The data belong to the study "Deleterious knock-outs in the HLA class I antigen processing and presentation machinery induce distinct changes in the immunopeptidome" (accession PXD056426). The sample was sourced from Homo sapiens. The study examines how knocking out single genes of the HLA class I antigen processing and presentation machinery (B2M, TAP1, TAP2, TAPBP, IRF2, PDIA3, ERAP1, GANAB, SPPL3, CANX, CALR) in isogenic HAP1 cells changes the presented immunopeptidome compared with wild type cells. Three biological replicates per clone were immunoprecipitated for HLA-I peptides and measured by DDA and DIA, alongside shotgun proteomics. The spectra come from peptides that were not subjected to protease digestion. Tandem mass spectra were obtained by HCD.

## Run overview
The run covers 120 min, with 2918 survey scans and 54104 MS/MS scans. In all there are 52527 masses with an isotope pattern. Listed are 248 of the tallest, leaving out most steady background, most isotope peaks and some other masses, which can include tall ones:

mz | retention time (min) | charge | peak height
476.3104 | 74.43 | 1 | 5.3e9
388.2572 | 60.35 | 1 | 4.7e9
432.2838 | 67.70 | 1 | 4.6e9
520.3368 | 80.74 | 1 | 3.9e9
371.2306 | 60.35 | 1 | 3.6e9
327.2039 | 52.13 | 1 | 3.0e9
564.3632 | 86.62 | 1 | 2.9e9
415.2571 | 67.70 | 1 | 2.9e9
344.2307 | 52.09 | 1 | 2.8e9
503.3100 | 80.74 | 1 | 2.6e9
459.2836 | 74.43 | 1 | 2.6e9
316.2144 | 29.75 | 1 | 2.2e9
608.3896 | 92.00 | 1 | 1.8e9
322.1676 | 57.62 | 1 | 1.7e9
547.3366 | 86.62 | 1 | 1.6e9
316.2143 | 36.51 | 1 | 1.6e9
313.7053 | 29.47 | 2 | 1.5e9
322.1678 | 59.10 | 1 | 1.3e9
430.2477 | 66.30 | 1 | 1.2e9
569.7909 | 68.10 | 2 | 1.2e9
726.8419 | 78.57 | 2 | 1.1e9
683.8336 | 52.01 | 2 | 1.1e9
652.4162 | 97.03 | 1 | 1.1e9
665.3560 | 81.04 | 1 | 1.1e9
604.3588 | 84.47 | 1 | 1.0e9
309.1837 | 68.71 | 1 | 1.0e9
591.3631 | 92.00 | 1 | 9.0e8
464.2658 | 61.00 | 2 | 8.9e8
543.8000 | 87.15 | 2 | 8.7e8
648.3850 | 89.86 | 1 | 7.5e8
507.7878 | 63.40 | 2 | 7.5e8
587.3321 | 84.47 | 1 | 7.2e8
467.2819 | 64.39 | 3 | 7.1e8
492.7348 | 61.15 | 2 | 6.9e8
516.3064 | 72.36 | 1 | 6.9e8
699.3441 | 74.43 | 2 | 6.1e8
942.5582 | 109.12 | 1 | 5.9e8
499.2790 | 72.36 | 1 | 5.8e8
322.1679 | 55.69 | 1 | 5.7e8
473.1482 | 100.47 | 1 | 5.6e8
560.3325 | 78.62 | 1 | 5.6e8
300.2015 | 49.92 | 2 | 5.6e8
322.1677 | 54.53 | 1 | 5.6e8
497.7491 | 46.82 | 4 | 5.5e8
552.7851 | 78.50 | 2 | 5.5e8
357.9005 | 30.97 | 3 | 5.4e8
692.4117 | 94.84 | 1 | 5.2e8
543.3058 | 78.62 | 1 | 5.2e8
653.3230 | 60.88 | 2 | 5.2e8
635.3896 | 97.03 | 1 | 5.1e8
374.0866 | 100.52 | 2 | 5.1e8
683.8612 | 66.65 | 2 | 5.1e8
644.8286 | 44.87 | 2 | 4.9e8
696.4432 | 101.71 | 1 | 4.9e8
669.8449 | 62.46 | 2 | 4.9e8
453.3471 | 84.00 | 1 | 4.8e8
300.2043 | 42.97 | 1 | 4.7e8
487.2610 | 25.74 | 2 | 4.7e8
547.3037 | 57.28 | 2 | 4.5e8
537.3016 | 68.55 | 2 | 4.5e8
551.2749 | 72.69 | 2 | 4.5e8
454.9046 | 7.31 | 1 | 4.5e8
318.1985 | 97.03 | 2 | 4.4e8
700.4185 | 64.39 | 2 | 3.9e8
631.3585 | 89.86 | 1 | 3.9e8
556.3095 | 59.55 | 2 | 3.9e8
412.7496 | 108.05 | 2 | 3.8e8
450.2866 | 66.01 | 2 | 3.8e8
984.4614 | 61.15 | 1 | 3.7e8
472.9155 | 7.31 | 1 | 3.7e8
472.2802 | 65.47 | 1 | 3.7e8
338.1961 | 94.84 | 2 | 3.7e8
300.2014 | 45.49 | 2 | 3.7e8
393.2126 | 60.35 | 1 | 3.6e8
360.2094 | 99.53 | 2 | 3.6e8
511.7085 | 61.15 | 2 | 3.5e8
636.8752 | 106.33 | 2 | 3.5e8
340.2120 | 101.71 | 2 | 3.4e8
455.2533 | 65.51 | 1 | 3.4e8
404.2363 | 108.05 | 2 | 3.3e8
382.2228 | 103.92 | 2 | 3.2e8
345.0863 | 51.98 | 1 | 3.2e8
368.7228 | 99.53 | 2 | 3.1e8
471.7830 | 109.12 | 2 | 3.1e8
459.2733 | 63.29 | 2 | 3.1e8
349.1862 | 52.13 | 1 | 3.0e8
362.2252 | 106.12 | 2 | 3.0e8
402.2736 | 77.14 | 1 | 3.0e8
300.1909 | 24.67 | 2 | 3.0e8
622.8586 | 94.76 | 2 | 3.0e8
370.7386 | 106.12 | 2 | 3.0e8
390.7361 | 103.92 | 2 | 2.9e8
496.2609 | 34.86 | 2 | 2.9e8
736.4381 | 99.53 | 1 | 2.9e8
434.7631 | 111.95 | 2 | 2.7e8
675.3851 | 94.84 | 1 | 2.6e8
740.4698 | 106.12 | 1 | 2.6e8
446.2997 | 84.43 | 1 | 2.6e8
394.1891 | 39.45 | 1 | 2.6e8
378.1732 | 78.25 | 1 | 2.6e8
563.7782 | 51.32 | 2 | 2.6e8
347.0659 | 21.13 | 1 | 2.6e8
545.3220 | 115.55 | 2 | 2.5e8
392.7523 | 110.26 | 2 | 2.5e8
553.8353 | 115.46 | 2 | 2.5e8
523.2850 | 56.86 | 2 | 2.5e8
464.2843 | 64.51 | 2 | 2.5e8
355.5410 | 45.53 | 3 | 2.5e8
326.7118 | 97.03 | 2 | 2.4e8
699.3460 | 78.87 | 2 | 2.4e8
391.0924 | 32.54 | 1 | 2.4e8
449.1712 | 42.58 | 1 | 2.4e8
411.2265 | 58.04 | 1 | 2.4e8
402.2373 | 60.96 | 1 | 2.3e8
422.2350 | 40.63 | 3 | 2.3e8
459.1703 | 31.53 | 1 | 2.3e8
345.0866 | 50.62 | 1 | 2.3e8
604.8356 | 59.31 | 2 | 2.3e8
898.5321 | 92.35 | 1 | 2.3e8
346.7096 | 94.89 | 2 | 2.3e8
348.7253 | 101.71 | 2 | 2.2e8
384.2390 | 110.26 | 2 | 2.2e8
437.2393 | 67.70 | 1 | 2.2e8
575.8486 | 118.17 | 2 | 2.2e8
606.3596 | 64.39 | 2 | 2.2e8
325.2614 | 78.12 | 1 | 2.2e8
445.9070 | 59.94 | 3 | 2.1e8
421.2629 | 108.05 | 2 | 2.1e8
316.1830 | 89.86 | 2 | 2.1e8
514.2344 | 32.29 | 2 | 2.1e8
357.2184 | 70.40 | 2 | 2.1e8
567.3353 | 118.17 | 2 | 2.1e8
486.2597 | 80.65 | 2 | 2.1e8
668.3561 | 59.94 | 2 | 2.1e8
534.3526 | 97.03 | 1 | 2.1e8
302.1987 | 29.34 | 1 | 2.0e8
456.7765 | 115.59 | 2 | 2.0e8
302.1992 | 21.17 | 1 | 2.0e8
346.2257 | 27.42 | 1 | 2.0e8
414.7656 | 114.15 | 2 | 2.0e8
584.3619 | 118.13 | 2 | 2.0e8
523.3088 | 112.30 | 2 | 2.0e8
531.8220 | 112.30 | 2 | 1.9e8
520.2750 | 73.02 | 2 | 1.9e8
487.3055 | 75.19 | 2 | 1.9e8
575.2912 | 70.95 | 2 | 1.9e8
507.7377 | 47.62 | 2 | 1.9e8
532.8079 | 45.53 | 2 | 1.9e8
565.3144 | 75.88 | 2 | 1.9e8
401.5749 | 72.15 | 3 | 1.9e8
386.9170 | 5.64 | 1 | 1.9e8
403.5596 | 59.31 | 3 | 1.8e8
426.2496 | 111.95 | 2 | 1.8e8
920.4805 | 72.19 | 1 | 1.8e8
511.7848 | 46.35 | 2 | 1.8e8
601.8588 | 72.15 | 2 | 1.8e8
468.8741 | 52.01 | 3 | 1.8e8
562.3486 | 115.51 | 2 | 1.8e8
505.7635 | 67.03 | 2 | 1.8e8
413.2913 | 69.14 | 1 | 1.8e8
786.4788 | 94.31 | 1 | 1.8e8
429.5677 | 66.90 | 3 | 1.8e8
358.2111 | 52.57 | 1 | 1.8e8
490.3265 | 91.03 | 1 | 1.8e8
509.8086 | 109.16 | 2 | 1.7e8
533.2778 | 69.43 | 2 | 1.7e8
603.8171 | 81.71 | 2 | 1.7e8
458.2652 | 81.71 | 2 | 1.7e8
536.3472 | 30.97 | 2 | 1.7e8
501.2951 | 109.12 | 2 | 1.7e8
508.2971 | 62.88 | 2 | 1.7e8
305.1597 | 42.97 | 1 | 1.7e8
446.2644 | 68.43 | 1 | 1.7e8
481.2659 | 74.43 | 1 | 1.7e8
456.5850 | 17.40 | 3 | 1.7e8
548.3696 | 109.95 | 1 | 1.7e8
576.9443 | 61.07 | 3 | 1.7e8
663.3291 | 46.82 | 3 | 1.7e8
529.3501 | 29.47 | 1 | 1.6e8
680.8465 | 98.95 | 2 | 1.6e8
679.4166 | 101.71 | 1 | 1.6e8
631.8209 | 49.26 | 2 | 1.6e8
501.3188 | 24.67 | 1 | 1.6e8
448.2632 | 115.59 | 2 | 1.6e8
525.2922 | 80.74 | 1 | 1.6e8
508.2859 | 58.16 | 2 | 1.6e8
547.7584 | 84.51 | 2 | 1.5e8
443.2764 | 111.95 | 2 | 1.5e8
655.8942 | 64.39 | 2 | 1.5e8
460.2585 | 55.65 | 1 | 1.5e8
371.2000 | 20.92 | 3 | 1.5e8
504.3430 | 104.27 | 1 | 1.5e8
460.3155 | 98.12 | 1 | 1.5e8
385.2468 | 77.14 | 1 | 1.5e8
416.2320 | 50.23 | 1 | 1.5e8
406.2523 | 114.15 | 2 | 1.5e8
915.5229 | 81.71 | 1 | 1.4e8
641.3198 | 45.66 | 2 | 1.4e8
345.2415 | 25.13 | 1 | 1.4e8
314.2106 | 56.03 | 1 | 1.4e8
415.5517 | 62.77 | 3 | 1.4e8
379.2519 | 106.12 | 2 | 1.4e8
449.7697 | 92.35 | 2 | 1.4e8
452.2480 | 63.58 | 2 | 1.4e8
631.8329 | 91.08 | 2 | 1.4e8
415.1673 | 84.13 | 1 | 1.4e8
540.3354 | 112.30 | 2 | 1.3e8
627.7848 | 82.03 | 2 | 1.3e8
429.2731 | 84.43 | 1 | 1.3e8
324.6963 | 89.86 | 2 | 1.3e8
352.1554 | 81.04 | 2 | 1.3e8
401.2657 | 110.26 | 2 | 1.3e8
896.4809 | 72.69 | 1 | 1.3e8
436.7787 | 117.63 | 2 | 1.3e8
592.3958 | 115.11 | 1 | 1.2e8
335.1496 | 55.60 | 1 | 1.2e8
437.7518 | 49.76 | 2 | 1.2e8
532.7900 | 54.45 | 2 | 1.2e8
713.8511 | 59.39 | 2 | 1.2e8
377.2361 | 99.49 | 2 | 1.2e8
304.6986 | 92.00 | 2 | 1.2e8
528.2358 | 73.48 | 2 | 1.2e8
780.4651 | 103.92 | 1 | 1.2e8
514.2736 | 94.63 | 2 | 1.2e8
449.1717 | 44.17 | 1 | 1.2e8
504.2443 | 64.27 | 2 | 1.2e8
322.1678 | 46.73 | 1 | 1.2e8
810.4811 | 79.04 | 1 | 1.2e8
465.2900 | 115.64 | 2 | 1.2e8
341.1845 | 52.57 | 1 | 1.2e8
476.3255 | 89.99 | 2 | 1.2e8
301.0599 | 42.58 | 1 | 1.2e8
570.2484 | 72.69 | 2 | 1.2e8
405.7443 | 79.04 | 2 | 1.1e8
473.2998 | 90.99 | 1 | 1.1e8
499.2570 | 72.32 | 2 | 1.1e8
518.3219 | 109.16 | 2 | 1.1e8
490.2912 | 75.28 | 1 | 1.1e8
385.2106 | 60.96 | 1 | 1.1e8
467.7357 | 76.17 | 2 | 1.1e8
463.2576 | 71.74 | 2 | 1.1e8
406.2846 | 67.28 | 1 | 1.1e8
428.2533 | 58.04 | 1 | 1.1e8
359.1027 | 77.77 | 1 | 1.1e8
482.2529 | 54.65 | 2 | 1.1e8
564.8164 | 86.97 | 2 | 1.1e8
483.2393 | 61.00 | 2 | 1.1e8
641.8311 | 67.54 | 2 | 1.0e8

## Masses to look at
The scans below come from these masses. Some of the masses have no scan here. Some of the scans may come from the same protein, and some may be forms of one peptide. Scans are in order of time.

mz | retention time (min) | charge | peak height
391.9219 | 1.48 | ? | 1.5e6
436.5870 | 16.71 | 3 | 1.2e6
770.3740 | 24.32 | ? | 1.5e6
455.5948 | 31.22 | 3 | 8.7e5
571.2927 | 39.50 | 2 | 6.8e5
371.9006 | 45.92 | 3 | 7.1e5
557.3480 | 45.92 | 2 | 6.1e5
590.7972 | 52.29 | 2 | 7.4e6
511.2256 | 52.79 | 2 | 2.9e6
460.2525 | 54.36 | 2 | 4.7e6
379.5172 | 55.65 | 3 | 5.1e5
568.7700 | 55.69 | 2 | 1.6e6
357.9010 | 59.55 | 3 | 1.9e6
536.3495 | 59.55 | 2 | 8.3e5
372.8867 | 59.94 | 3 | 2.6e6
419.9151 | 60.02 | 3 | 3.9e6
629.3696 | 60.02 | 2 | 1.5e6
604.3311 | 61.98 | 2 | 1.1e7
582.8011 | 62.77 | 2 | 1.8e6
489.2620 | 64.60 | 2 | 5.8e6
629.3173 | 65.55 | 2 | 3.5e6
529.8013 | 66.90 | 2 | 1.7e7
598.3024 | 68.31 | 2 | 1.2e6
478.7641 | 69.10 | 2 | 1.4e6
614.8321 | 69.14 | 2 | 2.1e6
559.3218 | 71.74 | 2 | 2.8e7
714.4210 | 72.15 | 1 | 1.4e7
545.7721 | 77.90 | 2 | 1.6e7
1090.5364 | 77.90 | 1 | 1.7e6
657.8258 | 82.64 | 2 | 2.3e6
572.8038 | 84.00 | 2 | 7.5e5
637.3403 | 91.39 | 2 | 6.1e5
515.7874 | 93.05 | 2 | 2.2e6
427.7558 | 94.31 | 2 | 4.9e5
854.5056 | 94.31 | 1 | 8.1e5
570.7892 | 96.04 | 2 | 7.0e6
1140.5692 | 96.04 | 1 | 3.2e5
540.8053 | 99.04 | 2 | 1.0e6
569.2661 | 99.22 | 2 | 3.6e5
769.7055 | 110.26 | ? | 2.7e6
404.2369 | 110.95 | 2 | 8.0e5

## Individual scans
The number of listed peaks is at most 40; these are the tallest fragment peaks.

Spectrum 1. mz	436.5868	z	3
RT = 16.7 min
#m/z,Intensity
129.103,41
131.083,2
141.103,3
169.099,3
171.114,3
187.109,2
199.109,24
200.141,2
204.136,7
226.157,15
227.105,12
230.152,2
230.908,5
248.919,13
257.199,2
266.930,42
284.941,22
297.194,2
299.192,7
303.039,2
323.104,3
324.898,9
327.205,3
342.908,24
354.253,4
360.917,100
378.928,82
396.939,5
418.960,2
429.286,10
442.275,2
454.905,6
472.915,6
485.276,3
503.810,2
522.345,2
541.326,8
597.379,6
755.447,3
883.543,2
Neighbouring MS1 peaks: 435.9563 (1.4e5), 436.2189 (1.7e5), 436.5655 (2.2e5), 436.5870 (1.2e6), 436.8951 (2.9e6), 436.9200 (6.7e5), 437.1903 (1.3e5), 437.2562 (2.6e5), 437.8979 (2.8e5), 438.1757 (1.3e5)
Top hit: PEPTKSAPAPKKG (0.99)
From: Histone H2B type 1-D (H2BC5, P58876)
Ion assignments: y2+ = 204.136, y4+ = 429.286, y6+ = 597.379, y6++ = 299.192, y8+ = 755.447, y9+ = 883.543, y9++ = 442.275, y11++ = 541.326, b2+ = 227.105, y2-NH3+ = 187.109, a2+ = 199.109

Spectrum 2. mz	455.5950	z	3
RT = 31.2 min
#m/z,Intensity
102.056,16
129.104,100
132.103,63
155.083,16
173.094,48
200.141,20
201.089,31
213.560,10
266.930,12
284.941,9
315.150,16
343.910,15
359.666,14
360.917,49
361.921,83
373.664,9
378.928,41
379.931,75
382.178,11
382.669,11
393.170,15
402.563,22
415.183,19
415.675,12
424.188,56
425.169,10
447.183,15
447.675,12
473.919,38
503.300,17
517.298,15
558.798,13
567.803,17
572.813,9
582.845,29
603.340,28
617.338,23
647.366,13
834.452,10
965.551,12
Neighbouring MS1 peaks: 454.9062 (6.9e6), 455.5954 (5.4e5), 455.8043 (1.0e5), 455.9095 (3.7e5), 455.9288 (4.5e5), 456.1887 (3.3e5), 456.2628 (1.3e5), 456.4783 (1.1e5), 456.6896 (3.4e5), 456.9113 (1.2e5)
Top hit: AEAKYKERGTVL (0.90)
From: Vacuolar-sorting protein SNF8 (SNF8, Q96H20)
Ion assignments: y1+ = 132.103, y8+ = 965.551, y10++ = 582.845, y11++ = 647.366, b2+ = 201.089, b10++ = 567.803, b11++ = 617.338, b10-H2O++ = 558.798, a2+ = 173.094, imm E = 102.056

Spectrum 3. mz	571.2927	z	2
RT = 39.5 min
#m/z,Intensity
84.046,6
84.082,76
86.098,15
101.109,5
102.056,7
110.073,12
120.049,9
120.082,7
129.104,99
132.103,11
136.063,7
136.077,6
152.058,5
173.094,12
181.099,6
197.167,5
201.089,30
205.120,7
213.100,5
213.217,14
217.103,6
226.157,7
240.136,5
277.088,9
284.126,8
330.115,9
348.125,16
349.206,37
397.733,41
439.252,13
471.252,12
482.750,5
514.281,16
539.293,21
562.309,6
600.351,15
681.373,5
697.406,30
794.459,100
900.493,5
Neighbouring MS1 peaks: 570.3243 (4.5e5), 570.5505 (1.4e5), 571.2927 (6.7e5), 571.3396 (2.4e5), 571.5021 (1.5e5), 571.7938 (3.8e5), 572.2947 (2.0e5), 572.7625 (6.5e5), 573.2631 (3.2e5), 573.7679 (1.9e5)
Top hit: AEM(ox)PPPQSRL (0.99)
From: Probable helicase with zinc finger domain (HELZ, P42694)
Ion assignments: y1+ = 132.103, y5+ = 600.351, y6+ = 697.406, y6++ = 349.206, y7+ = 794.459, y7++ = 397.733, y8++ = 471.252, b2+ = 201.089, b3+ = 348.125, y8-CH4SO++ = 439.252, b3-CH4SO+ = 284.126, b3-H2O+ = 330.115, a2+ = 173.094, parent-CH4SO++ = 539.293, int(EM(ox)) = 277.088, imm E-H2O = 84.046, imm L/I = 86.098, imm E = 102.056

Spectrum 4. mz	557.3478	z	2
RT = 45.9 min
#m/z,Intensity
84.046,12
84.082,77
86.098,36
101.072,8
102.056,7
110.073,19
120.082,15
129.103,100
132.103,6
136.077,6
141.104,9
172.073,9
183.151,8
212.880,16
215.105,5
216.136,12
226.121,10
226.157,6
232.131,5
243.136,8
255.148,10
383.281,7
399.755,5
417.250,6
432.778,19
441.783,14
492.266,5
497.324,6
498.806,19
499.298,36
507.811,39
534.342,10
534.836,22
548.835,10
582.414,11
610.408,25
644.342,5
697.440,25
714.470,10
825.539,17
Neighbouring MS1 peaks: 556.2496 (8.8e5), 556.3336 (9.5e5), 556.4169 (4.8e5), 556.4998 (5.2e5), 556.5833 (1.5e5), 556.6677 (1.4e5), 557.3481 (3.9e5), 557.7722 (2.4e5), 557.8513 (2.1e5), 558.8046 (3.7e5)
Top hit: RLIGGISKGNV (0.99)
From: Major facilitator superfamily domain-containing protein 10 (MFSD10, Q14728)
Ion assignments: y2+ = 232.131, y4+ = 417.250, b3+ = 383.281, b5+ = 497.324, b6+ = 610.408, b7+ = 697.440, b8+ = 825.539, b9++ = 441.783, b10++ = 498.806, y2-NH3+ = 215.105, b9-H2O++ = 432.778, a6+ = 582.414, parent-NH3++ = 548.835, imm K-NH3 = 84.082, imm L/I = 86.098

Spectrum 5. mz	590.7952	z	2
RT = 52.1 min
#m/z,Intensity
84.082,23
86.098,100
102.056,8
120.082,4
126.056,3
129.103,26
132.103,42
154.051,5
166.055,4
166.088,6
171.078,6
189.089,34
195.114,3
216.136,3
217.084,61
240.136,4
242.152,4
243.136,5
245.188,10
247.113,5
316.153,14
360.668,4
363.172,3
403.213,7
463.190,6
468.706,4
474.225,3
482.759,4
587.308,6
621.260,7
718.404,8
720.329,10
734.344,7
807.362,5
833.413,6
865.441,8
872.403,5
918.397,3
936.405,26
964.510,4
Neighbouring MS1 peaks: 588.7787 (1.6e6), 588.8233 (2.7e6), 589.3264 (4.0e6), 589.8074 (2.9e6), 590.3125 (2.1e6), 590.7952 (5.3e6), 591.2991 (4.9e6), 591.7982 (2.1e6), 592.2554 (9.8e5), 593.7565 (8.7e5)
Top hit: SEVM(ox)SKEEIL (0.90)
From: Lymphoid-specific helicase (HELLS, Q9NRZ9)
Ion assignments: y1+ = 132.103, y2+ = 245.188, y6+ = 718.404, y7+ = 865.441, y8+ = 964.510, y8++ = 482.759, b2+ = 217.084, b3+ = 316.153, b4+ = 463.190, b7+ = 807.362, b8+ = 936.405, b8++ = 468.706, b8-CH4SO+ = 872.403, b8-H2O+ = 918.397, a2+ = 189.089, int(SK) = 216.136, int(EI) = 243.136, int(VM(ox)) = 247.113, int(M(ox)SK) = 363.172, int(SKEE) = 474.225, imm K-NH3 = 84.082, imm L/I = 86.098, imm E = 102.056

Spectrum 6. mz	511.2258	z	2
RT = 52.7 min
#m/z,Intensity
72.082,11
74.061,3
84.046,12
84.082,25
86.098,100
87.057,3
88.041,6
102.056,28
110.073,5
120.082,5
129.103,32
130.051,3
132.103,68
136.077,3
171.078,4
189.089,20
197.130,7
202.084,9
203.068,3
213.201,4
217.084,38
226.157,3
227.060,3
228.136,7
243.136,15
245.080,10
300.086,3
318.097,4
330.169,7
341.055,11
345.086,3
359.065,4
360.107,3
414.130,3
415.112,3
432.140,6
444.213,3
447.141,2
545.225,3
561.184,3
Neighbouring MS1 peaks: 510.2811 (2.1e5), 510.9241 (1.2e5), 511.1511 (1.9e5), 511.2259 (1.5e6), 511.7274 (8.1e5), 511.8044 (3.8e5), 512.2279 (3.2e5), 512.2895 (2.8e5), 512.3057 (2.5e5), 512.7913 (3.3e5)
Top hit: SEINSDDEL (0.99)
From: TATA element modulatory factor (TMF1, P82094)
Ion assignments: y1+ = 132.103, b2+ = 217.084, b3+ = 330.169, b4+ = 444.213, y2-H2O+ = 243.136, a2+ = 189.089, int(NS) = 202.084, int(SD) = 203.068, int(IN) = 228.136, int(DE) = 245.080, int(SDD-H2O) = 300.086, int(SDD) = 318.097, int(DDE) = 360.107, int(NSDD) = 432.140, int(SDDE) = 447.141, imm E-H2O = 84.046, imm L/I = 86.098, imm N = 87.057, imm D = 88.041, imm E = 102.056

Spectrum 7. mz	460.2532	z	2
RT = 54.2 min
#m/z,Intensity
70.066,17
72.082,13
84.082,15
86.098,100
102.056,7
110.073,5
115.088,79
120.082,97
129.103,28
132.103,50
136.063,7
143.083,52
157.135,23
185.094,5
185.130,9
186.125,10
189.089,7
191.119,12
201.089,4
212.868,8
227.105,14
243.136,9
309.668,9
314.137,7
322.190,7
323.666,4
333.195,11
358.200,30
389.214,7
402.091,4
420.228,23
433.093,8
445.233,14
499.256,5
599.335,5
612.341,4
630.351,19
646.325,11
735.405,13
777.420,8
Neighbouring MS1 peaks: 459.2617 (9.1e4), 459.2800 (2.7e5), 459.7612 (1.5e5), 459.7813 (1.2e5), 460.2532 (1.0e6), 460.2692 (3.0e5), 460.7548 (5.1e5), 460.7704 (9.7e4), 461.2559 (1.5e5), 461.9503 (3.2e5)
Top hit: AAFGKSPEI (0.99)
From: Nuclear pore complex protein Nup205 (NUP205, Q92621)
Ion assignments: y1+ = 132.103, y3+ = 358.200, y4+ = 445.233, y6+ = 630.351, y7+ = 777.420, y7++ = 389.214, b2+ = 143.083, y2-H2O+ = 243.136, y6-H2O+ = 612.341, a2+ = 115.088, int(SP) = 185.094, int(GK) = 186.125, int(PE) = 227.105, int(SPE) = 314.137, int(FGK) = 333.195, int(FGKS) = 420.228, imm P = 70.066, imm K-NH3 = 84.082, imm L/I = 86.098, imm E = 102.056, imm F = 120.082

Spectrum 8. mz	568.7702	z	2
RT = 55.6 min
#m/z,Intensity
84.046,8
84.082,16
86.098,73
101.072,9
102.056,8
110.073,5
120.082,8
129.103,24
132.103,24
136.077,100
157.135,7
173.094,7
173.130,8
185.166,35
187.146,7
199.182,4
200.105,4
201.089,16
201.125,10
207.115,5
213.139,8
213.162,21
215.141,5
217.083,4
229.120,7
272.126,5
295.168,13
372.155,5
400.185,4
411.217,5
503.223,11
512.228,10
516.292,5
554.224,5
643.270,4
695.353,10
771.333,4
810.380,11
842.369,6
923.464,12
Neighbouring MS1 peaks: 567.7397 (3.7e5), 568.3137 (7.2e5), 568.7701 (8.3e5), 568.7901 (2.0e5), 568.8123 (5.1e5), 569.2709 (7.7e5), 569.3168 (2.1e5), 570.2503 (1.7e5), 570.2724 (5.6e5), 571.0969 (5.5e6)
Top hit: AEAQGGEQAYL (0.99)
From: Gamma-tubulin complex component 6 (TUBGCP6, Q96RT7)
Ion assignments: y1+ = 132.103, y2+ = 295.168, b2+ = 201.089, b3+ = 272.126, b4+ = 400.185, b7+ = 643.270, b8+ = 771.333, b9+ = 842.369, a2+ = 173.094, int(AQ) = 200.105, int(QGGE) = 372.155, imm E-H2O = 84.046, imm L/I = 86.098, imm Q = 101.072, imm E = 102.056, imm Y = 136.077

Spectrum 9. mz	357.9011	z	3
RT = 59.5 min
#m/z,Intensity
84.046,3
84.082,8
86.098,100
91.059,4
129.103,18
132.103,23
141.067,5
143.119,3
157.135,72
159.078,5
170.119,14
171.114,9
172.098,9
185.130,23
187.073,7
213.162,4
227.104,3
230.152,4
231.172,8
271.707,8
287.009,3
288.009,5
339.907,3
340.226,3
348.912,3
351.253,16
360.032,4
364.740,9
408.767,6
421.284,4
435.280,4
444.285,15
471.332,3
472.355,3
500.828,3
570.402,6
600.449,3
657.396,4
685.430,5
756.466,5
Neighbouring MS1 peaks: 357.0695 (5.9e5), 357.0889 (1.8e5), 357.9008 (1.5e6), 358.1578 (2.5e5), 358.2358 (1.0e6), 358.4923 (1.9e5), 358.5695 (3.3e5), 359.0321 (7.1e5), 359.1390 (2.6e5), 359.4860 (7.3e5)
Top hit: ALADTKKIVL (0.99)
From: Anaphase-promoting complex subunit 4 (ANAPC4, Q9UJX5)
Ion assignments: y1+ = 132.103, y2+ = 231.172, y4+ = 472.355, y5+ = 600.449, y6++ = 351.253, y7++ = 408.767, y8++ = 444.285, y9++ = 500.828, b2+ = 185.130, y2-H2O+ = 213.162, y8-H2O++ = 435.280, a2+ = 157.135, int(AD-CO) = 159.078, int(AD) = 187.073, int(TK) = 230.152, int(TKKI) = 471.332, imm K-NH3 = 84.082, imm L/I = 86.098

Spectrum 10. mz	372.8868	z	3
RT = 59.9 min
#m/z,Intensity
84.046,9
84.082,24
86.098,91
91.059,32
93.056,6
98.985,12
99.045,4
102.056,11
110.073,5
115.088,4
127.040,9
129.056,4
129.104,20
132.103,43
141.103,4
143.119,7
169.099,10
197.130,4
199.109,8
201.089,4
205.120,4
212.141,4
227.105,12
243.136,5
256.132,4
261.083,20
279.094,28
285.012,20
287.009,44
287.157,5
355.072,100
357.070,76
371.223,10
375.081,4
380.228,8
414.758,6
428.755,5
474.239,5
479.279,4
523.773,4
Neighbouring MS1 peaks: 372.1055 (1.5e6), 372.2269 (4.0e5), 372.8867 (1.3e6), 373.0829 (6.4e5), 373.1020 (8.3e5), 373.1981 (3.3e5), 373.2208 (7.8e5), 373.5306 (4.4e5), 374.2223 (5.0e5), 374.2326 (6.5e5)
Top hit: KLEKLM(ox)PEI (0.75)
Ion assignments: y1+ = 132.103, b3+ = 371.223, b6++ = 380.228, b7++ = 428.755, y2-H2O+ = 243.136, imm E-H2O = 84.046, imm K-NH3 = 84.082, imm L/I = 86.098, imm E = 102.056

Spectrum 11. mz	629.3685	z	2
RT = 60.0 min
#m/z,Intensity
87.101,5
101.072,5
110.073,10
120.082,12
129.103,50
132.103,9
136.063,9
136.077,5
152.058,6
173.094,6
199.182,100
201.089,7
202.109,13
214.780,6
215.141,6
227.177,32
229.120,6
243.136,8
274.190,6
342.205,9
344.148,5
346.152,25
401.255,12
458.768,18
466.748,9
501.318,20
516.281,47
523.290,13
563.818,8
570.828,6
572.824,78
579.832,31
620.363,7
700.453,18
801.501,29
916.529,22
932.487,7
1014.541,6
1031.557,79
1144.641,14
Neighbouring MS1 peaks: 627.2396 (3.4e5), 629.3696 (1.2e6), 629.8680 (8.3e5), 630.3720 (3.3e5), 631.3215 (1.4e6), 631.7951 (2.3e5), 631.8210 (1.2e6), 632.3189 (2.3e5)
Top hit: ILDDTAKNLRV (0.99)
From: Transport and Golgi organization protein 1 homolog (MIA3, Q5JRA6)
Ion assignments: y2+ = 274.190, y4+ = 501.318, y6+ = 700.453, y7+ = 801.501, y7++ = 401.255, y8+ = 916.529, y8++ = 458.768, y9+ = 1031.557, y9++ = 516.281, y10+ = 1144.641, y10++ = 572.824, b2+ = 227.177, b3+ = 342.205, b10++ = 570.828, y10-H2O++ = 563.818, a2+ = 199.182, parent-H2O++ = 620.363, int(TA) = 173.094, int(LD) = 229.120, int(LDD) = 344.148

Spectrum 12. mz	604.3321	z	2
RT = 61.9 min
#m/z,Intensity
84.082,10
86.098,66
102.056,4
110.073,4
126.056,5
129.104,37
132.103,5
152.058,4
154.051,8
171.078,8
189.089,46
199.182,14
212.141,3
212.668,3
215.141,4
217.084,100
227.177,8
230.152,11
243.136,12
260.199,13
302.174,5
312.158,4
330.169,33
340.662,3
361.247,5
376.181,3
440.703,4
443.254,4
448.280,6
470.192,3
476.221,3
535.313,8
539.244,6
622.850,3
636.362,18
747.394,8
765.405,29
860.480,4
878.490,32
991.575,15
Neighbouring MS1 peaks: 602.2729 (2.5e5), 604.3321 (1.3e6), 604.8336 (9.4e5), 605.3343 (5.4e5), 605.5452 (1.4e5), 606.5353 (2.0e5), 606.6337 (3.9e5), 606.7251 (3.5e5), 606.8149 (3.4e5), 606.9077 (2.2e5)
Top hit: SEILETSSTKL (0.99)
From: BCL-6 corepressor (BCOR, Q6W2J9)
Ion assignments: y1+ = 132.103, y2+ = 260.199, y3+ = 361.247, y4+ = 448.280, y5+ = 535.313, y6+ = 636.362, y7+ = 765.405, y8+ = 878.490, y9+ = 991.575, b2+ = 217.084, b3+ = 330.169, b4+ = 443.254, y7-H2O+ = 747.394, y8-H2O+ = 860.480, b3-H2O+ = 312.158, a2+ = 189.089, a3+ = 302.174, int(IL-CO) = 199.182, int(TK-H2O) = 212.141, int(EI-CO) = 215.141, int(IL) = 227.177, int(TK) = 230.152, int(EI) = 243.136, imm K-NH3 = 84.082, imm L/I = 86.098, imm E = 102.056

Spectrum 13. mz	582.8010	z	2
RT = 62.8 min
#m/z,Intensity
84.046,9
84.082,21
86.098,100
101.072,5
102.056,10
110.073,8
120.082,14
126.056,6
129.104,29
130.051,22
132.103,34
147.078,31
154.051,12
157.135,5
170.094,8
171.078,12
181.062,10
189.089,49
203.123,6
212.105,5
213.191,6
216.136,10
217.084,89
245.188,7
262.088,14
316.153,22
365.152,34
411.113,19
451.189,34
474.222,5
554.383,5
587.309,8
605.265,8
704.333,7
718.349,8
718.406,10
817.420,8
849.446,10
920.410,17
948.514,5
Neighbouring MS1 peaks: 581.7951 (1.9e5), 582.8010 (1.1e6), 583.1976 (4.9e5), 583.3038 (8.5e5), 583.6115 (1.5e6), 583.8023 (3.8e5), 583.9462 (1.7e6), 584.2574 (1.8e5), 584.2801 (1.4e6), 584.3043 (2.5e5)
Against scan 5, the neutral mass is about 15.99 Da lighter. The peaks in common include that scan's b2+, b3+, y1+, y2+ and y6+. Shifted by that mass: that scan's b8+ to 920.410, y7+ to 849.446, y8+ to 948.514.
Top hit: SEVMSKEEIL (0.99)
From: Lymphoid-specific helicase (HELLS, Q9NRZ9)
Ion assignments: y1+ = 132.103, y2+ = 245.188, y6+ = 718.406, y7+ = 849.446, y8+ = 948.514, b2+ = 217.084, b3+ = 316.153, b8+ = 920.410, a2+ = 189.089, int(SK) = 216.136, int(SKEE) = 474.222, imm E-H2O = 84.046, imm K-NH3 = 84.082, imm L/I = 86.098, imm E = 102.056

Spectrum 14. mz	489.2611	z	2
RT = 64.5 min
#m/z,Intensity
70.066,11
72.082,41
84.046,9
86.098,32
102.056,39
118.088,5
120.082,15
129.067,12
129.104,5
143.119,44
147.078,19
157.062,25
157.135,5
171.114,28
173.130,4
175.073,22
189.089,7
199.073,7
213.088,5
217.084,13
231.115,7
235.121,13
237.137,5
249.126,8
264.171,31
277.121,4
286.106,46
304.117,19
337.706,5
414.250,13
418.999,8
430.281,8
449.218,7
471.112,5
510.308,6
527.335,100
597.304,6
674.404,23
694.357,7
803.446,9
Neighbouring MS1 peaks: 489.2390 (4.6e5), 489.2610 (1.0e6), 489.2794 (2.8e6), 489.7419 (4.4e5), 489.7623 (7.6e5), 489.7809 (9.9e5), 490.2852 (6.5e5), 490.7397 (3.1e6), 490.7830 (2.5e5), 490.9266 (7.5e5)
Top hit: SSEFPAARL (0.99)
From: BCL-6 corepressor (BCOR, Q6W2J9)
Ion assignments: y4+ = 430.281, y5+ = 527.335, y5++ = 264.171, y6+ = 674.404, y6++ = 337.706, y7+ = 803.446, b2+ = 175.073, b3+ = 304.117, y5-NH3+ = 510.308, b2-H2O+ = 157.062, b3-H2O+ = 286.106, a2+ = 147.078, int(SE-CO) = 189.089, int(SE-H2O) = 199.073, int(SE) = 217.084, int(EF-CO) = 249.126, int(EF) = 277.121, imm P = 70.066, imm E-H2O = 84.046, imm L/I = 86.098, imm E = 102.056, imm F = 120.082

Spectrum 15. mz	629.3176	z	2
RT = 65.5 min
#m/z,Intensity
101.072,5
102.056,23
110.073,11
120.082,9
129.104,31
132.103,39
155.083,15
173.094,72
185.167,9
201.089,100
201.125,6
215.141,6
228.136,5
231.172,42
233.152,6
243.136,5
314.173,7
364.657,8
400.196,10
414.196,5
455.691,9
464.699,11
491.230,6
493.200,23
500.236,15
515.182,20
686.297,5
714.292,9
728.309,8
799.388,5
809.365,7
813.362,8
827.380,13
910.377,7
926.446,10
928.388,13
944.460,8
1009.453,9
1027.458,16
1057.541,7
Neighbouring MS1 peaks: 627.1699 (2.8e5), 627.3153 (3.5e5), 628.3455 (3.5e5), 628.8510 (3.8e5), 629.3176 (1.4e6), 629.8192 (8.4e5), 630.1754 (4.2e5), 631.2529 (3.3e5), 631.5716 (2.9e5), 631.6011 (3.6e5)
Top hit: AELNM(ox)DHTVVL (0.99)
From: Vacuolar-sorting protein SNF8 (SNF8, Q96H20)
Ion assignments: y1+ = 132.103, y2+ = 231.172, y8+ = 944.460, y9+ = 1057.541, b2+ = 201.089, b3+ = 314.173, b8+ = 928.388, b8++ = 464.699, b9+ = 1027.458, y8-H2O+ = 926.446, b8-H2O+ = 910.377, b8-H2O++ = 455.691, b9-H2O+ = 1009.453, a2+ = 173.094, int(TV) = 201.125, int(EL-CO) = 215.141, int(LN) = 228.136, int(EL) = 243.136, imm E = 102.056, imm H = 110.073

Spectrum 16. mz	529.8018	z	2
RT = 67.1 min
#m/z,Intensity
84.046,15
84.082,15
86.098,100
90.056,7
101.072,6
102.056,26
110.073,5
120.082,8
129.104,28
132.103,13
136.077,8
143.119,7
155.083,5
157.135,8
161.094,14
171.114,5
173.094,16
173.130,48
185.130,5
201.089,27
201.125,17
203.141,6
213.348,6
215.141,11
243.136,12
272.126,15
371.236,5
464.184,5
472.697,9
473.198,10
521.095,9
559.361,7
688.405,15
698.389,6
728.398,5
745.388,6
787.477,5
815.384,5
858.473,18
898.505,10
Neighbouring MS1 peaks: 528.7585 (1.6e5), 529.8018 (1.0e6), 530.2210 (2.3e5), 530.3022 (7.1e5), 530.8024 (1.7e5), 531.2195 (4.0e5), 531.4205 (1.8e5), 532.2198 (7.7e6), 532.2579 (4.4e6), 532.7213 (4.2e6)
Top hit: AEAVELSRAL (0.99)
From: Dynein axonemal assembly factor 5 (DNAAF5, Q86Y56)
Ion assignments: y1+ = 132.103, y2+ = 203.141, y5+ = 559.361, y6+ = 688.405, y7+ = 787.477, b2+ = 201.089, b3+ = 272.126, y2-H2O+ = 185.130, a2+ = 173.094, int(AV-CO) = 143.119, int(AV) = 171.114, int(LS-CO) = 173.130, int(LS) = 201.125, int(EL-CO) = 215.141, int(EL) = 243.136, imm E-H2O = 84.046, imm L/I = 86.098, imm E = 102.056

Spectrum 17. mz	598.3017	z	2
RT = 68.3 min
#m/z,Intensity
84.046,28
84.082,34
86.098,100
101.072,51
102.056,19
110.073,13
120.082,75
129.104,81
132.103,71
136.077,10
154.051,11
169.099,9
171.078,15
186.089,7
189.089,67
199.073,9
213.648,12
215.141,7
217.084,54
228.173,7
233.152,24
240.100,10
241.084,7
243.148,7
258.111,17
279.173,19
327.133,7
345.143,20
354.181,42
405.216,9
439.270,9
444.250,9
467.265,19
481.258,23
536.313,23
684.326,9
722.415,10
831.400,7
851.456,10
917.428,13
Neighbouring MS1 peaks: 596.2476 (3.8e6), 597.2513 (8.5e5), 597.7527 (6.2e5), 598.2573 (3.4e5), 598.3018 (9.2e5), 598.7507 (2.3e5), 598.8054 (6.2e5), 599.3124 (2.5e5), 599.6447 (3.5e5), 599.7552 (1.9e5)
Top hit: SEQESVKEFL (0.99)
From: cAMP-dependent protein kinase catalytic subunit alpha (PRKACA, P17612)
Ion assignments: y1+ = 132.103, y2+ = 279.173, y4+ = 536.313, y6+ = 722.415, y7+ = 851.456, b2+ = 217.084, b3+ = 345.143, b8+ = 917.428, y8-H2O++ = 481.258, b2-H2O+ = 199.073, b3-H2O+ = 327.133, a2+ = 189.089, int(VK) = 228.173, int(EQ-H2O) = 240.100, int(EQ) = 258.111, int(KEF) = 405.216, int(ESVK) = 444.250, imm E-H2O = 84.046, imm K-NH3 = 84.082, imm L/I = 86.098, imm Q = 101.072, imm E = 102.056, imm F = 120.082

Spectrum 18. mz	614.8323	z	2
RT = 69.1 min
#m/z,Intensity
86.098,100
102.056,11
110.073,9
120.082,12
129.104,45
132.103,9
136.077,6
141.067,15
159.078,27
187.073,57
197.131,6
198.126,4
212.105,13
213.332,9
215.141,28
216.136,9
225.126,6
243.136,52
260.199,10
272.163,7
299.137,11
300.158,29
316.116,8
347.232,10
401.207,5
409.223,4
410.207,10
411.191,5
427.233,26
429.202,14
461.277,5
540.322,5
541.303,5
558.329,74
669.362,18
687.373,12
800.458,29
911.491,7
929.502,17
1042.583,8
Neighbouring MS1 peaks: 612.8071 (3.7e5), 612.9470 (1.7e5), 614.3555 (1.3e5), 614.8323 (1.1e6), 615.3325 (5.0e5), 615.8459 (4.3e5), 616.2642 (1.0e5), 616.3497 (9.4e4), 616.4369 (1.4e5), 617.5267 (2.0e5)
Top hit: GELELEPNSKL (0.99)
From: Protein TALPID3 (KIAA0586, Q9BVV6)
Ion assignments: y1+ = 132.103, y2+ = 260.199, y3+ = 347.232, y4+ = 461.277, y5+ = 558.329, y6+ = 687.373, y7+ = 800.458, y8+ = 929.502, y9+ = 1042.583, b2+ = 187.073, b3+ = 300.158, b4+ = 429.202, y5-H2O+ = 540.322, y5-NH3+ = 541.303, y6-H2O+ = 669.362, y8-H2O+ = 911.491, b4-H2O+ = 411.191, a2+ = 159.078, a3+ = 272.163, a4+ = 401.207, int(SK-H2O) = 198.126, int(PN) = 212.105, int(EL-CO) = 215.141, int(SK) = 216.136, int(EL-H2O) = 225.126, int(EL) = 243.136, int(PNS) = 299.137, int(PNSK) = 427.233, imm L/I = 86.098, imm E = 102.056

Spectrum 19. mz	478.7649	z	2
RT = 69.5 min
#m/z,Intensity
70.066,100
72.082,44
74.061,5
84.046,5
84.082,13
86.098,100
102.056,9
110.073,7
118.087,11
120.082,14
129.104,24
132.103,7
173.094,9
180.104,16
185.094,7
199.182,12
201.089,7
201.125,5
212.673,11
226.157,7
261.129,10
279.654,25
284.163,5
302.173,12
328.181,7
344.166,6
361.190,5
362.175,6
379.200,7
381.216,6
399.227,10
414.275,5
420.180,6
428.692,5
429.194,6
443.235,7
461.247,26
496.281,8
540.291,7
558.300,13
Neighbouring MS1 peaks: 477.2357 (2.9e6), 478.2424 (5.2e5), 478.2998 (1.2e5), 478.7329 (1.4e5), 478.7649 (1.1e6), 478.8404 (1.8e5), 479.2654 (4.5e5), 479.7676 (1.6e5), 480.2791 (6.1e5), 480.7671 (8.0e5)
Top hit: IM(ox)TVPPPSV (0.99)
From: TraB domain-containing protein (TRABD, Q9H4I3)
Ion assignments: y1+ = 118.087, y3+ = 302.173, y4+ = 399.227, y5+ = 496.281, b2+ = 261.129, b3+ = 362.175, b4+ = 461.247, b5+ = 558.300, y3-H2O+ = 284.163, y4-H2O+ = 381.216, b3-H2O+ = 344.166, b4-H2O+ = 443.235, b5-H2O+ = 540.291, int(PS) = 185.094, int(TV) = 201.125, int(PPPS) = 379.200, imm P = 70.066, imm V = 72.082, imm T = 74.061, imm L/I = 86.098

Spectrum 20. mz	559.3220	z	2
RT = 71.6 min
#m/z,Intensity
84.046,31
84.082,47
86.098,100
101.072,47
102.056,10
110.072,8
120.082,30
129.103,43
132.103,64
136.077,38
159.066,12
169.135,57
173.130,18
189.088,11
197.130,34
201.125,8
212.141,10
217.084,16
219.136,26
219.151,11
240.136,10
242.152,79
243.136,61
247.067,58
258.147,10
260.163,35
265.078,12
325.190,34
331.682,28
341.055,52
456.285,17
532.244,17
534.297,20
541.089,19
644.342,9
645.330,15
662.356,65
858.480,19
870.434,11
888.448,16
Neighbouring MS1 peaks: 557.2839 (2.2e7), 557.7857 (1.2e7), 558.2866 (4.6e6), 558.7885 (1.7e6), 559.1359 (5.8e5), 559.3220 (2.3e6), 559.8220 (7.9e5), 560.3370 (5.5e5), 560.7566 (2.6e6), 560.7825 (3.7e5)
Top hit: KEYIQPVQL (0.99)
From: Son of sevenless homolog 1 (SOS1, Q07889)
Ion assignments: y1+ = 132.103, y2+ = 260.163, y4+ = 456.285, b2+ = 258.147, b4+ = 534.297, b5+ = 662.356, b5++ = 331.682, b7+ = 858.480, y2-H2O+ = 242.152, y2-NH3+ = 243.136, b2-H2O+ = 240.136, b5-H2O+ = 644.342, b5-NH3+ = 645.330, int(PV-CO) = 169.135, int(PV) = 197.130, int(QPV) = 325.190, imm E-H2O = 84.046, imm K-NH3 = 84.082, imm L/I = 86.098, imm Q = 101.072, imm E = 102.056, imm Y = 136.077

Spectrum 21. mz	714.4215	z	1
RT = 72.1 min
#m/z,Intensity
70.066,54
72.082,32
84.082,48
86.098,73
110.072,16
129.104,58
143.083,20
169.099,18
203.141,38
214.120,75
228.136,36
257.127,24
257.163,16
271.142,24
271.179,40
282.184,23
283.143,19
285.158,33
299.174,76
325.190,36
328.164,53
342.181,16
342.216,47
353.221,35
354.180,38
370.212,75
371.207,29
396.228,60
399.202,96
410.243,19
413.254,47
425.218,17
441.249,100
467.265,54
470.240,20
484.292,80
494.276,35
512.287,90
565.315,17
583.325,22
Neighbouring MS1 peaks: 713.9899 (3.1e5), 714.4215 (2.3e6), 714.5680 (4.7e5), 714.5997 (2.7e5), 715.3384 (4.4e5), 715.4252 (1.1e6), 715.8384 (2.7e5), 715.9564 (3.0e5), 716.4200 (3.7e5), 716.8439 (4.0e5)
Top hit: GLGAAAAAL (0.50); AAAAGGLAL (0.40)
More than one sequence is compatible with the scan.
Ion assignments for the first candidate: y2+ = 203.141, b3+ = 228.136, b4+ = 299.174, b5+ = 370.212, b6+ = 441.249, b7+ = 512.287, b8+ = 583.325, b7-H2O+ = 494.276, b8-H2O+ = 565.315, a4+ = 271.179, a5+ = 342.216, a6+ = 413.254, a7+ = 484.292, int(AAA) = 214.120, int(GAAA) = 271.142, int(AAAA) = 285.158, imm L/I = 86.098

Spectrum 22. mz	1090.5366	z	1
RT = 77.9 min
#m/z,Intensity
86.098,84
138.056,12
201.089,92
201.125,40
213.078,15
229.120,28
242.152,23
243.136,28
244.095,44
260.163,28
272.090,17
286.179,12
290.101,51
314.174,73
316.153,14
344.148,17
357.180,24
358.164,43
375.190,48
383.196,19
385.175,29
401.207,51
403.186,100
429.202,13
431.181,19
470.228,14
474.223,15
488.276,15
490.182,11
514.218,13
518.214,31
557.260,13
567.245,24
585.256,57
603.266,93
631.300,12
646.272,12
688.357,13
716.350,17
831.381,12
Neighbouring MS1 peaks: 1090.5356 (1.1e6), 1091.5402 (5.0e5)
Top hit: AEISSDIDQL (0.99)
From: Peroxisome proliferator-activated receptor gamma (PPARG, P37231)
Ion assignments: y2+ = 260.163, y3+ = 375.190, y4+ = 488.276, b2+ = 201.089, b3+ = 314.174, b4+ = 401.207, b6+ = 603.266, b7+ = 716.350, b8+ = 831.381, y2-H2O+ = 242.152, y3-H2O+ = 357.180, b5-H2O+ = 470.228, b6-H2O+ = 585.256, a3+ = 286.179, a7+ = 688.357, int(IS) = 201.125, int(DI) = 229.120, int(EI) = 243.136, int(DQ) = 244.095, int(SSD-H2O) = 272.090, int(SSD) = 290.101, int(SDI) = 316.153, int(DID) = 344.148, int(ISSD) = 403.186, int(SDID) = 431.181, imm L/I = 86.098

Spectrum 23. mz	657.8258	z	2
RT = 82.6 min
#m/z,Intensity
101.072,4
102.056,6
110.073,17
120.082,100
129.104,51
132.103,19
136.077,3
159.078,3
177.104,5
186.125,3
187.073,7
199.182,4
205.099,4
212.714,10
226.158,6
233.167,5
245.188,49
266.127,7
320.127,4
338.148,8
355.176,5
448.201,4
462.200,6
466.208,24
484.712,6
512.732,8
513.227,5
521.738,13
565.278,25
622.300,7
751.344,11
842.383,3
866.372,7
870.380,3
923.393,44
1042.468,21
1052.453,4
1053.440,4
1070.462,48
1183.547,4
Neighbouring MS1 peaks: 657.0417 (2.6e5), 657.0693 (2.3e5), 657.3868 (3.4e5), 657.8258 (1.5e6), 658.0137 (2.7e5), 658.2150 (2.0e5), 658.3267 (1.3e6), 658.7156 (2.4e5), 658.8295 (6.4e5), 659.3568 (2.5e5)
Top hit: AEHQVGEDGFLL (0.99)
From: Signal transducer and activator of transcription 5B (STAT5B, P51692) (or a close relative)
Ion assignments: y1+ = 132.103, y2+ = 245.188, b3+ = 338.148, b4+ = 466.208, b5+ = 565.278, b6+ = 622.300, b7+ = 751.344, b8+ = 866.372, b9+ = 923.393, b9++ = 462.200, b10+ = 1070.462, b11+ = 1183.547, b4-H2O+ = 448.201, b10-H2O+ = 1052.453, b10-NH3+ = 1053.440, a10+ = 1042.468, int(GE-CO) = 159.078, int(GF-CO) = 177.104, int(GE) = 187.073, int(GF) = 205.099, int(HQ) = 266.127, int(DGF) = 320.127, imm Q = 101.072, imm E = 102.056, imm H = 110.073, imm F = 120.082

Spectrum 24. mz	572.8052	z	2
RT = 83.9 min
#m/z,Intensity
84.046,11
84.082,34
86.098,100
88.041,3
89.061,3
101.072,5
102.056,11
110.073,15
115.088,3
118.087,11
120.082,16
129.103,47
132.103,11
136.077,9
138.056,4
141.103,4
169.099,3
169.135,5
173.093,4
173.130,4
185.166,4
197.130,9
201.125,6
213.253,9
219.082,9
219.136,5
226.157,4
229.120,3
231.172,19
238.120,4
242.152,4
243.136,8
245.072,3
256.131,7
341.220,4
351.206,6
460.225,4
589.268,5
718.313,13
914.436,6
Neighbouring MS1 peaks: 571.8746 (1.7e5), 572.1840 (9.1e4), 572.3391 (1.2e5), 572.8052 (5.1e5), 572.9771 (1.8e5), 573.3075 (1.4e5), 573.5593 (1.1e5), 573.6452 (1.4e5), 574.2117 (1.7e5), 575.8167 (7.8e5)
Top hit: AM(ox)LQEEPVIV (0.99)
From: Transport and Golgi organization protein 1 homolog (MIA3, Q5JRA6)
Ion assignments: y1+ = 118.087, y2+ = 231.172, b2+ = 219.082, b4+ = 460.225, b5+ = 589.268, b6+ = 718.313, b8+ = 914.436, imm E-H2O = 84.046, imm L/I = 86.098, imm Q = 101.072, imm E = 102.056

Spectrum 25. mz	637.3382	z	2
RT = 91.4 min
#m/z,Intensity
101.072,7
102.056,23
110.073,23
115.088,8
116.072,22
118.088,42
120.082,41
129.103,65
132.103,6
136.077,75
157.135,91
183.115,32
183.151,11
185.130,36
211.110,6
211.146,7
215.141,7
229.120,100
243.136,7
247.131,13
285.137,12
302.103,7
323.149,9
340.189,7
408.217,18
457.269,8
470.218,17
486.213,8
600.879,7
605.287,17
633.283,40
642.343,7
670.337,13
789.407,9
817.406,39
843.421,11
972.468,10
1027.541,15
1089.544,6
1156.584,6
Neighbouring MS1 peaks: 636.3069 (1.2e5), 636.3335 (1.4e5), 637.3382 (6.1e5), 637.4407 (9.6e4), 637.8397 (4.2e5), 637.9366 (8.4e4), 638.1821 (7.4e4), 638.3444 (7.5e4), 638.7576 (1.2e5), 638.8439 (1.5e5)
Top hit: ALYGQHFPIEV (0.99)
From: Signal transducer and activator of transcription 5B (STAT5B, P51692)
Ion assignments: y1+ = 118.088, y2+ = 247.131, y4+ = 457.269, y9+ = 1089.544, b2+ = 185.130, b6+ = 670.337, b7+ = 817.406, b9+ = 1027.541, b10+ = 1156.584, y2-H2O+ = 229.120, a2+ = 157.135, a6+ = 642.343, a7+ = 789.407, int(PI-CO) = 183.151, int(PI) = 211.146, int(IE-CO) = 215.141, int(IE) = 243.136, int(HF) = 285.137, int(GQH) = 323.149, int(PIE) = 340.189, int(GQHF) = 470.218, int(YGQH) = 486.213, imm Q = 101.072, imm E = 102.056, imm H = 110.073, imm F = 120.082, imm Y = 136.077

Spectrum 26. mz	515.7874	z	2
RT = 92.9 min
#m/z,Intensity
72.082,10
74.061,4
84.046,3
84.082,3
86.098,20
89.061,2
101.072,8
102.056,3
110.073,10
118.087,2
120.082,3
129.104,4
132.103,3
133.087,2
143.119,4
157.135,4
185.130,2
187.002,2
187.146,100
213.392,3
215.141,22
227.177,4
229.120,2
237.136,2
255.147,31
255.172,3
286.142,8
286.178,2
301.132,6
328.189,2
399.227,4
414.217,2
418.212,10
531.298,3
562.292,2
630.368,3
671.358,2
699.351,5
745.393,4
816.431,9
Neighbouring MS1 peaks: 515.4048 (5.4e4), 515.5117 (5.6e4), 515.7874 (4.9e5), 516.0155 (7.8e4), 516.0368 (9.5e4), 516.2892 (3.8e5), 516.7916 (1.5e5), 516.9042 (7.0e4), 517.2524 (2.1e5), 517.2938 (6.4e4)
Top hit: TLADVLYHV (0.99)
From: Set1/Ash2 histone methyltransferase complex subunit ASH2 (ASH2L, Q9UBL3)
Ion assignments: y1+ = 118.087, y2+ = 255.147, y3+ = 418.212, y4+ = 531.298, y5+ = 630.368, y6+ = 745.393, y7+ = 816.431, b2+ = 215.141, b3+ = 286.178, y2-H2O+ = 237.136, a1+ = 74.061, a2+ = 187.146, int(LA-CO) = 157.135, int(LA) = 185.130, int(ADV) = 286.142, int(YH) = 301.132, int(DVL) = 328.189, int(LADV) = 399.227, int(LYH) = 414.217, imm V = 72.082, imm L/I = 86.098, imm H = 110.073

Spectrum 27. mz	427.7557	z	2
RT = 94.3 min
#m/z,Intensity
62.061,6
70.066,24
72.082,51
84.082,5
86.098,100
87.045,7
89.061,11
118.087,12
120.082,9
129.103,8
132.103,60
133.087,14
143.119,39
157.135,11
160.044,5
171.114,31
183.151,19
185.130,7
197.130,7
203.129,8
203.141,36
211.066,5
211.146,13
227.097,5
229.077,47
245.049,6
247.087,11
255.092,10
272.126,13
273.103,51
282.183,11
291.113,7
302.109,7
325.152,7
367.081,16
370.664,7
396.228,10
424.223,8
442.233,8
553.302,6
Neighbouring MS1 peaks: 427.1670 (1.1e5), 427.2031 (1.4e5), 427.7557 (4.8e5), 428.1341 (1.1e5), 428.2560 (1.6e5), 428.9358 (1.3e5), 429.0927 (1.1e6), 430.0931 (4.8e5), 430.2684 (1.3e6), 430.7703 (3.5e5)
Top hit: AVVGDPIAL (0.99)
From: Probable helicase with zinc finger domain (HELZ, P42694)
Ion assignments: y1+ = 132.103, y2+ = 203.141, b2+ = 171.114, b5+ = 442.233, y2-H2O+ = 185.130, b5-H2O+ = 424.223, a2+ = 143.119, int(PI-CO) = 183.151, int(PI) = 211.146, int(VGD) = 272.126, int(PIA) = 282.183, imm P = 70.066, imm V = 72.082, imm L/I = 86.098

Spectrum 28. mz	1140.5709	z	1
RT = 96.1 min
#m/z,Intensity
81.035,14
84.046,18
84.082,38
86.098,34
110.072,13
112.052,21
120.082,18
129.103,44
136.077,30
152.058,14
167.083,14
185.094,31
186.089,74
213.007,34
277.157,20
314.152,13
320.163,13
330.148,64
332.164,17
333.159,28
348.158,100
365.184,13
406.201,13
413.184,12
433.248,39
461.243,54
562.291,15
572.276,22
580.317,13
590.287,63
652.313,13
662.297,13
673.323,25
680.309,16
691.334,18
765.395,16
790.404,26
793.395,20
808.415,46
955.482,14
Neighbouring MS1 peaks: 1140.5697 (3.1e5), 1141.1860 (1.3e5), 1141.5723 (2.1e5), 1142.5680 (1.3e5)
Top hit: GQFPSYLETV (0.90)
From: Dynein axonemal assembly factor 5 (DNAAF5, Q86Y56)
Ion assignments: y7+ = 808.415, y8+ = 955.482, b2+ = 186.089, b3+ = 333.159, b6+ = 680.309, b7+ = 793.395, y7-H2O+ = 790.404, b6-H2O+ = 662.297, a6+ = 652.313, a7+ = 765.395, int(FPS-H2O) = 314.152, int(PSY-H2O) = 330.148, int(FPS) = 332.164, int(PSY) = 348.158, int(YLE) = 406.201, int(PSYL) = 461.243, int(PSYLE) = 590.287, int(PSYLET) = 691.334, imm E-H2O = 84.046, imm L/I = 86.098, imm F = 120.082, imm Y = 136.077

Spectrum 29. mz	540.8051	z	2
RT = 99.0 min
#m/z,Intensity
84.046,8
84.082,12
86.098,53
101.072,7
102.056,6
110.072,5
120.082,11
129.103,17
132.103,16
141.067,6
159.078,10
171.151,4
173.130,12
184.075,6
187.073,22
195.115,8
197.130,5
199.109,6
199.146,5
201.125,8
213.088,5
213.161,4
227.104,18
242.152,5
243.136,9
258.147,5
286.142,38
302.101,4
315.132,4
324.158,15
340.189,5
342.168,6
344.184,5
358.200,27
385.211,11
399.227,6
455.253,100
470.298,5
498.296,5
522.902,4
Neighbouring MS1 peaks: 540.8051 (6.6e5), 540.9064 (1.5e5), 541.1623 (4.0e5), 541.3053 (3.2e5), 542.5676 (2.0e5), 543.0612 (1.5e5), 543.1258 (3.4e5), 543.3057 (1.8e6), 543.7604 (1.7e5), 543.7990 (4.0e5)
Top hit: GEVVLQPPEL (0.99)
From: Coiled-coil domain-containing protein 137 (CCDC137, Q6PK04)
Ion assignments: y1+ = 132.103, y3+ = 358.200, y4+ = 455.253, b2+ = 187.073, b3+ = 286.142, b4+ = 385.211, b5+ = 498.296, y2-H2O+ = 243.136, y3-H2O+ = 340.189, a2+ = 159.078, a3+ = 258.147, a5+ = 470.298, int(VV-CO) = 171.151, int(PP) = 195.115, int(PE-CO) = 199.109, int(VV) = 199.146, int(VL) = 213.161, int(PE) = 227.104, int(LQ) = 242.152, int(PPE) = 324.158, imm E-H2O = 84.046, imm L/I = 86.098, imm Q = 101.072, imm E = 102.056

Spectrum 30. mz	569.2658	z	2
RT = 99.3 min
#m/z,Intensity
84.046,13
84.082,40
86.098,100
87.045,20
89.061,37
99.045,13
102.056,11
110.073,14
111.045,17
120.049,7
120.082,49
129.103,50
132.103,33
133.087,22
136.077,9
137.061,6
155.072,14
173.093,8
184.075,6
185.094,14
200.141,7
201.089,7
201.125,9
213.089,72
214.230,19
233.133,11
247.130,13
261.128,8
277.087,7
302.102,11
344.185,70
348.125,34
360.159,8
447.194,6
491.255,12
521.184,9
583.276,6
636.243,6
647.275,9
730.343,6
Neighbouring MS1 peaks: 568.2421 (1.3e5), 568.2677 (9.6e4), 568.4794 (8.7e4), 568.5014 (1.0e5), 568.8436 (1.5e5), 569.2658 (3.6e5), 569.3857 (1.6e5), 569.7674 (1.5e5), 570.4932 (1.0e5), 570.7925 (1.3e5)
Top hit: AEM(ox)IGEFPDL (0.99)
From: TraB domain-containing protein (TRABD, Q9H4I3)
Ion assignments: y1+ = 132.103, y2+ = 247.130, y3+ = 344.185, y4+ = 491.255, b2+ = 201.089, b3+ = 348.125, b6+ = 647.275, b6-CH4SO+ = 583.276, b7-CH4SO+ = 730.343, a2+ = 173.093, int(PD-CO) = 185.094, int(PD) = 213.089, int(M(ox)I-CO) = 233.133, int(M(ox)I) = 261.128, int(EM(ox)) = 277.087, int(FPD) = 360.159, int(EM(ox)IG) = 447.194, imm E-H2O = 84.046, imm L/I = 86.098, imm E = 102.056, imm F = 120.082

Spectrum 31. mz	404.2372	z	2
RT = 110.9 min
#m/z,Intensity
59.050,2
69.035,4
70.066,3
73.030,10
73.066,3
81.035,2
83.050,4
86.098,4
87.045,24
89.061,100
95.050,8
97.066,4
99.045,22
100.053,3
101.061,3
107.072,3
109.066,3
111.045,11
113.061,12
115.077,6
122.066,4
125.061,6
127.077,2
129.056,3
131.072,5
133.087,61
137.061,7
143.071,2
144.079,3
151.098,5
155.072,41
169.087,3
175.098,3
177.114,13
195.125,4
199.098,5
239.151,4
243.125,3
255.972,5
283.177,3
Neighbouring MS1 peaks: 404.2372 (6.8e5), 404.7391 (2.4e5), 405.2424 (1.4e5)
Top hit: no confident match

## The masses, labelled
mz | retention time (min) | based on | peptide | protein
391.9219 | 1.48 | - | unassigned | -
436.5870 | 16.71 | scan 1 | PEPTKSAPAPKKG | H2BC5
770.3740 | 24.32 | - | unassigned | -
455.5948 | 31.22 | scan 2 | AEAKYKERGTVL | SNF8
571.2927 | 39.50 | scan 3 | AEM(ox)PPPQSRL | HELZ
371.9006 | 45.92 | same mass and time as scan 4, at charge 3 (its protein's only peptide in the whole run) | RLIGGISKGNV | MFSD10 (rests on one peptide)
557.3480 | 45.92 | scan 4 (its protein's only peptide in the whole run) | RLIGGISKGNV | MFSD10 (rests on one peptide)
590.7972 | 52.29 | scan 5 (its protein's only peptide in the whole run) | SEVM(ox)SKEEIL | HELLS (rests on one peptide)
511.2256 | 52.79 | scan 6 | SEINSDDEL | TMF1
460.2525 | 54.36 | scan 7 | AAFGKSPEI | NUP205
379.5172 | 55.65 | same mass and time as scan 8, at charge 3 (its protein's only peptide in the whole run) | AEAQGGEQAYL | TUBGCP6 (rests on one peptide)
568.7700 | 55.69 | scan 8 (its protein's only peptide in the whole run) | AEAQGGEQAYL | TUBGCP6 (rests on one peptide)
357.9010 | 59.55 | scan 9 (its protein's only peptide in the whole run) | ALADTKKIVL | ANAPC4 (rests on one peptide)
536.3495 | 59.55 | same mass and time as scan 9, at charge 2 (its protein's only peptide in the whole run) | ALADTKKIVL | ANAPC4 (rests on one peptide)
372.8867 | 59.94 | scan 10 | KLEKLM(ox)PEI (uncertain) | -
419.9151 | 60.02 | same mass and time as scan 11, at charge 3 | ILDDTAKNLRV | MIA3
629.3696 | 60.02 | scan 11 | ILDDTAKNLRV | MIA3
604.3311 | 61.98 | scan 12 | SEILETSSTKL | BCOR
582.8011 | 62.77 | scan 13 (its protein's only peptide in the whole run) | SEVMSKEEIL | HELLS (rests on one peptide)
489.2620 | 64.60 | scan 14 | SSEFPAARL | BCOR
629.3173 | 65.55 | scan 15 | AELNM(ox)DHTVVL | SNF8
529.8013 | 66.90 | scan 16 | AEAVELSRAL | DNAAF5
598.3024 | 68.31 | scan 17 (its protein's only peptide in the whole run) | SEQESVKEFL | PRKACA (rests on one peptide)
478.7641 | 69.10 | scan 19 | IM(ox)TVPPPSV | TRABD
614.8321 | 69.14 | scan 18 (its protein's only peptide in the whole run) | GELELEPNSKL | KIAA0586 (rests on one peptide)
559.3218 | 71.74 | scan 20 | KEYIQPVQL | SOS1
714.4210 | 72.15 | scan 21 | GLGAAAAAL (uncertain) | -
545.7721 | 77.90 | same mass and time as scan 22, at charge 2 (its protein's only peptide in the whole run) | AEISSDIDQL | PPARG (rests on one peptide)
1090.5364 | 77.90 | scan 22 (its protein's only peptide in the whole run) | AEISSDIDQL | PPARG (rests on one peptide)
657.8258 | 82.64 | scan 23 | AEHQVGEDGFLL | STAT5B (or a close relative)
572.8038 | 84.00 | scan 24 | AM(ox)LQEEPVIV | MIA3
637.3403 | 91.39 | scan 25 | ALYGQHFPIEV | STAT5B
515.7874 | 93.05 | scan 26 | TLADVLYHV | ASH2L
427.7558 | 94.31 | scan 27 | AVVGDPIAL | HELZ
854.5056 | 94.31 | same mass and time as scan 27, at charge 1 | AVVGDPIAL | HELZ
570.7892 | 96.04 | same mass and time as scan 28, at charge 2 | GQFPSYLETV | DNAAF5
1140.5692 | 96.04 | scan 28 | GQFPSYLETV | DNAAF5
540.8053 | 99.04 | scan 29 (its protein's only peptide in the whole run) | GEVVLQPPEL | CCDC137 (rests on one peptide)
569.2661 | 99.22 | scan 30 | AEM(ox)IGEFPDL | TRABD
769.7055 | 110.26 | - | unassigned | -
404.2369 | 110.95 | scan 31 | unassigned | -

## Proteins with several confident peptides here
- Scans 2 and 15: 2 peptides of Vacuolar-sorting protein SNF8 (SNF8, Q96H20). These scans cover residues 17-28 and 174-184 of its 258 residues.
- Scans 3 and 27: 2 peptides of Probable helicase with zinc finger domain (HELZ, P42694). These scans cover residues 1046-1054 and 1595-1604 of its 1942 residues.
- Scans 11 and 24: 2 peptides of Transport and Golgi organization protein 1 homolog (MIA3, Q5JRA6). These scans cover residues 1278-1288 and 1634-1643 of its 1907 residues.
- Scans 12 and 14: 2 peptides of BCL-6 corepressor (BCOR, Q6W2J9). These scans cover residues 380-388 and 765-775 of its 1755 residues.
- Scans 16 and 28: 2 peptides of Dynein axonemal assembly factor 5 (DNAAF5, Q86Y56). These scans cover residues 22-31 and 644-653 of its 855 residues.
- Scans 19 and 30: 2 peptides of TraB domain-containing protein (TRABD, Q9H4I3). These scans cover residues 242-251 and 317-325 of its 376 residues.
- Scans 23 and 25: 2 peptides of Signal transducer and activator of transcription 5B (STAT5B, P51692). These scans cover residues 20-30 and 72-83 of its 787 residues. 1 of the peptides could also come from a close relative.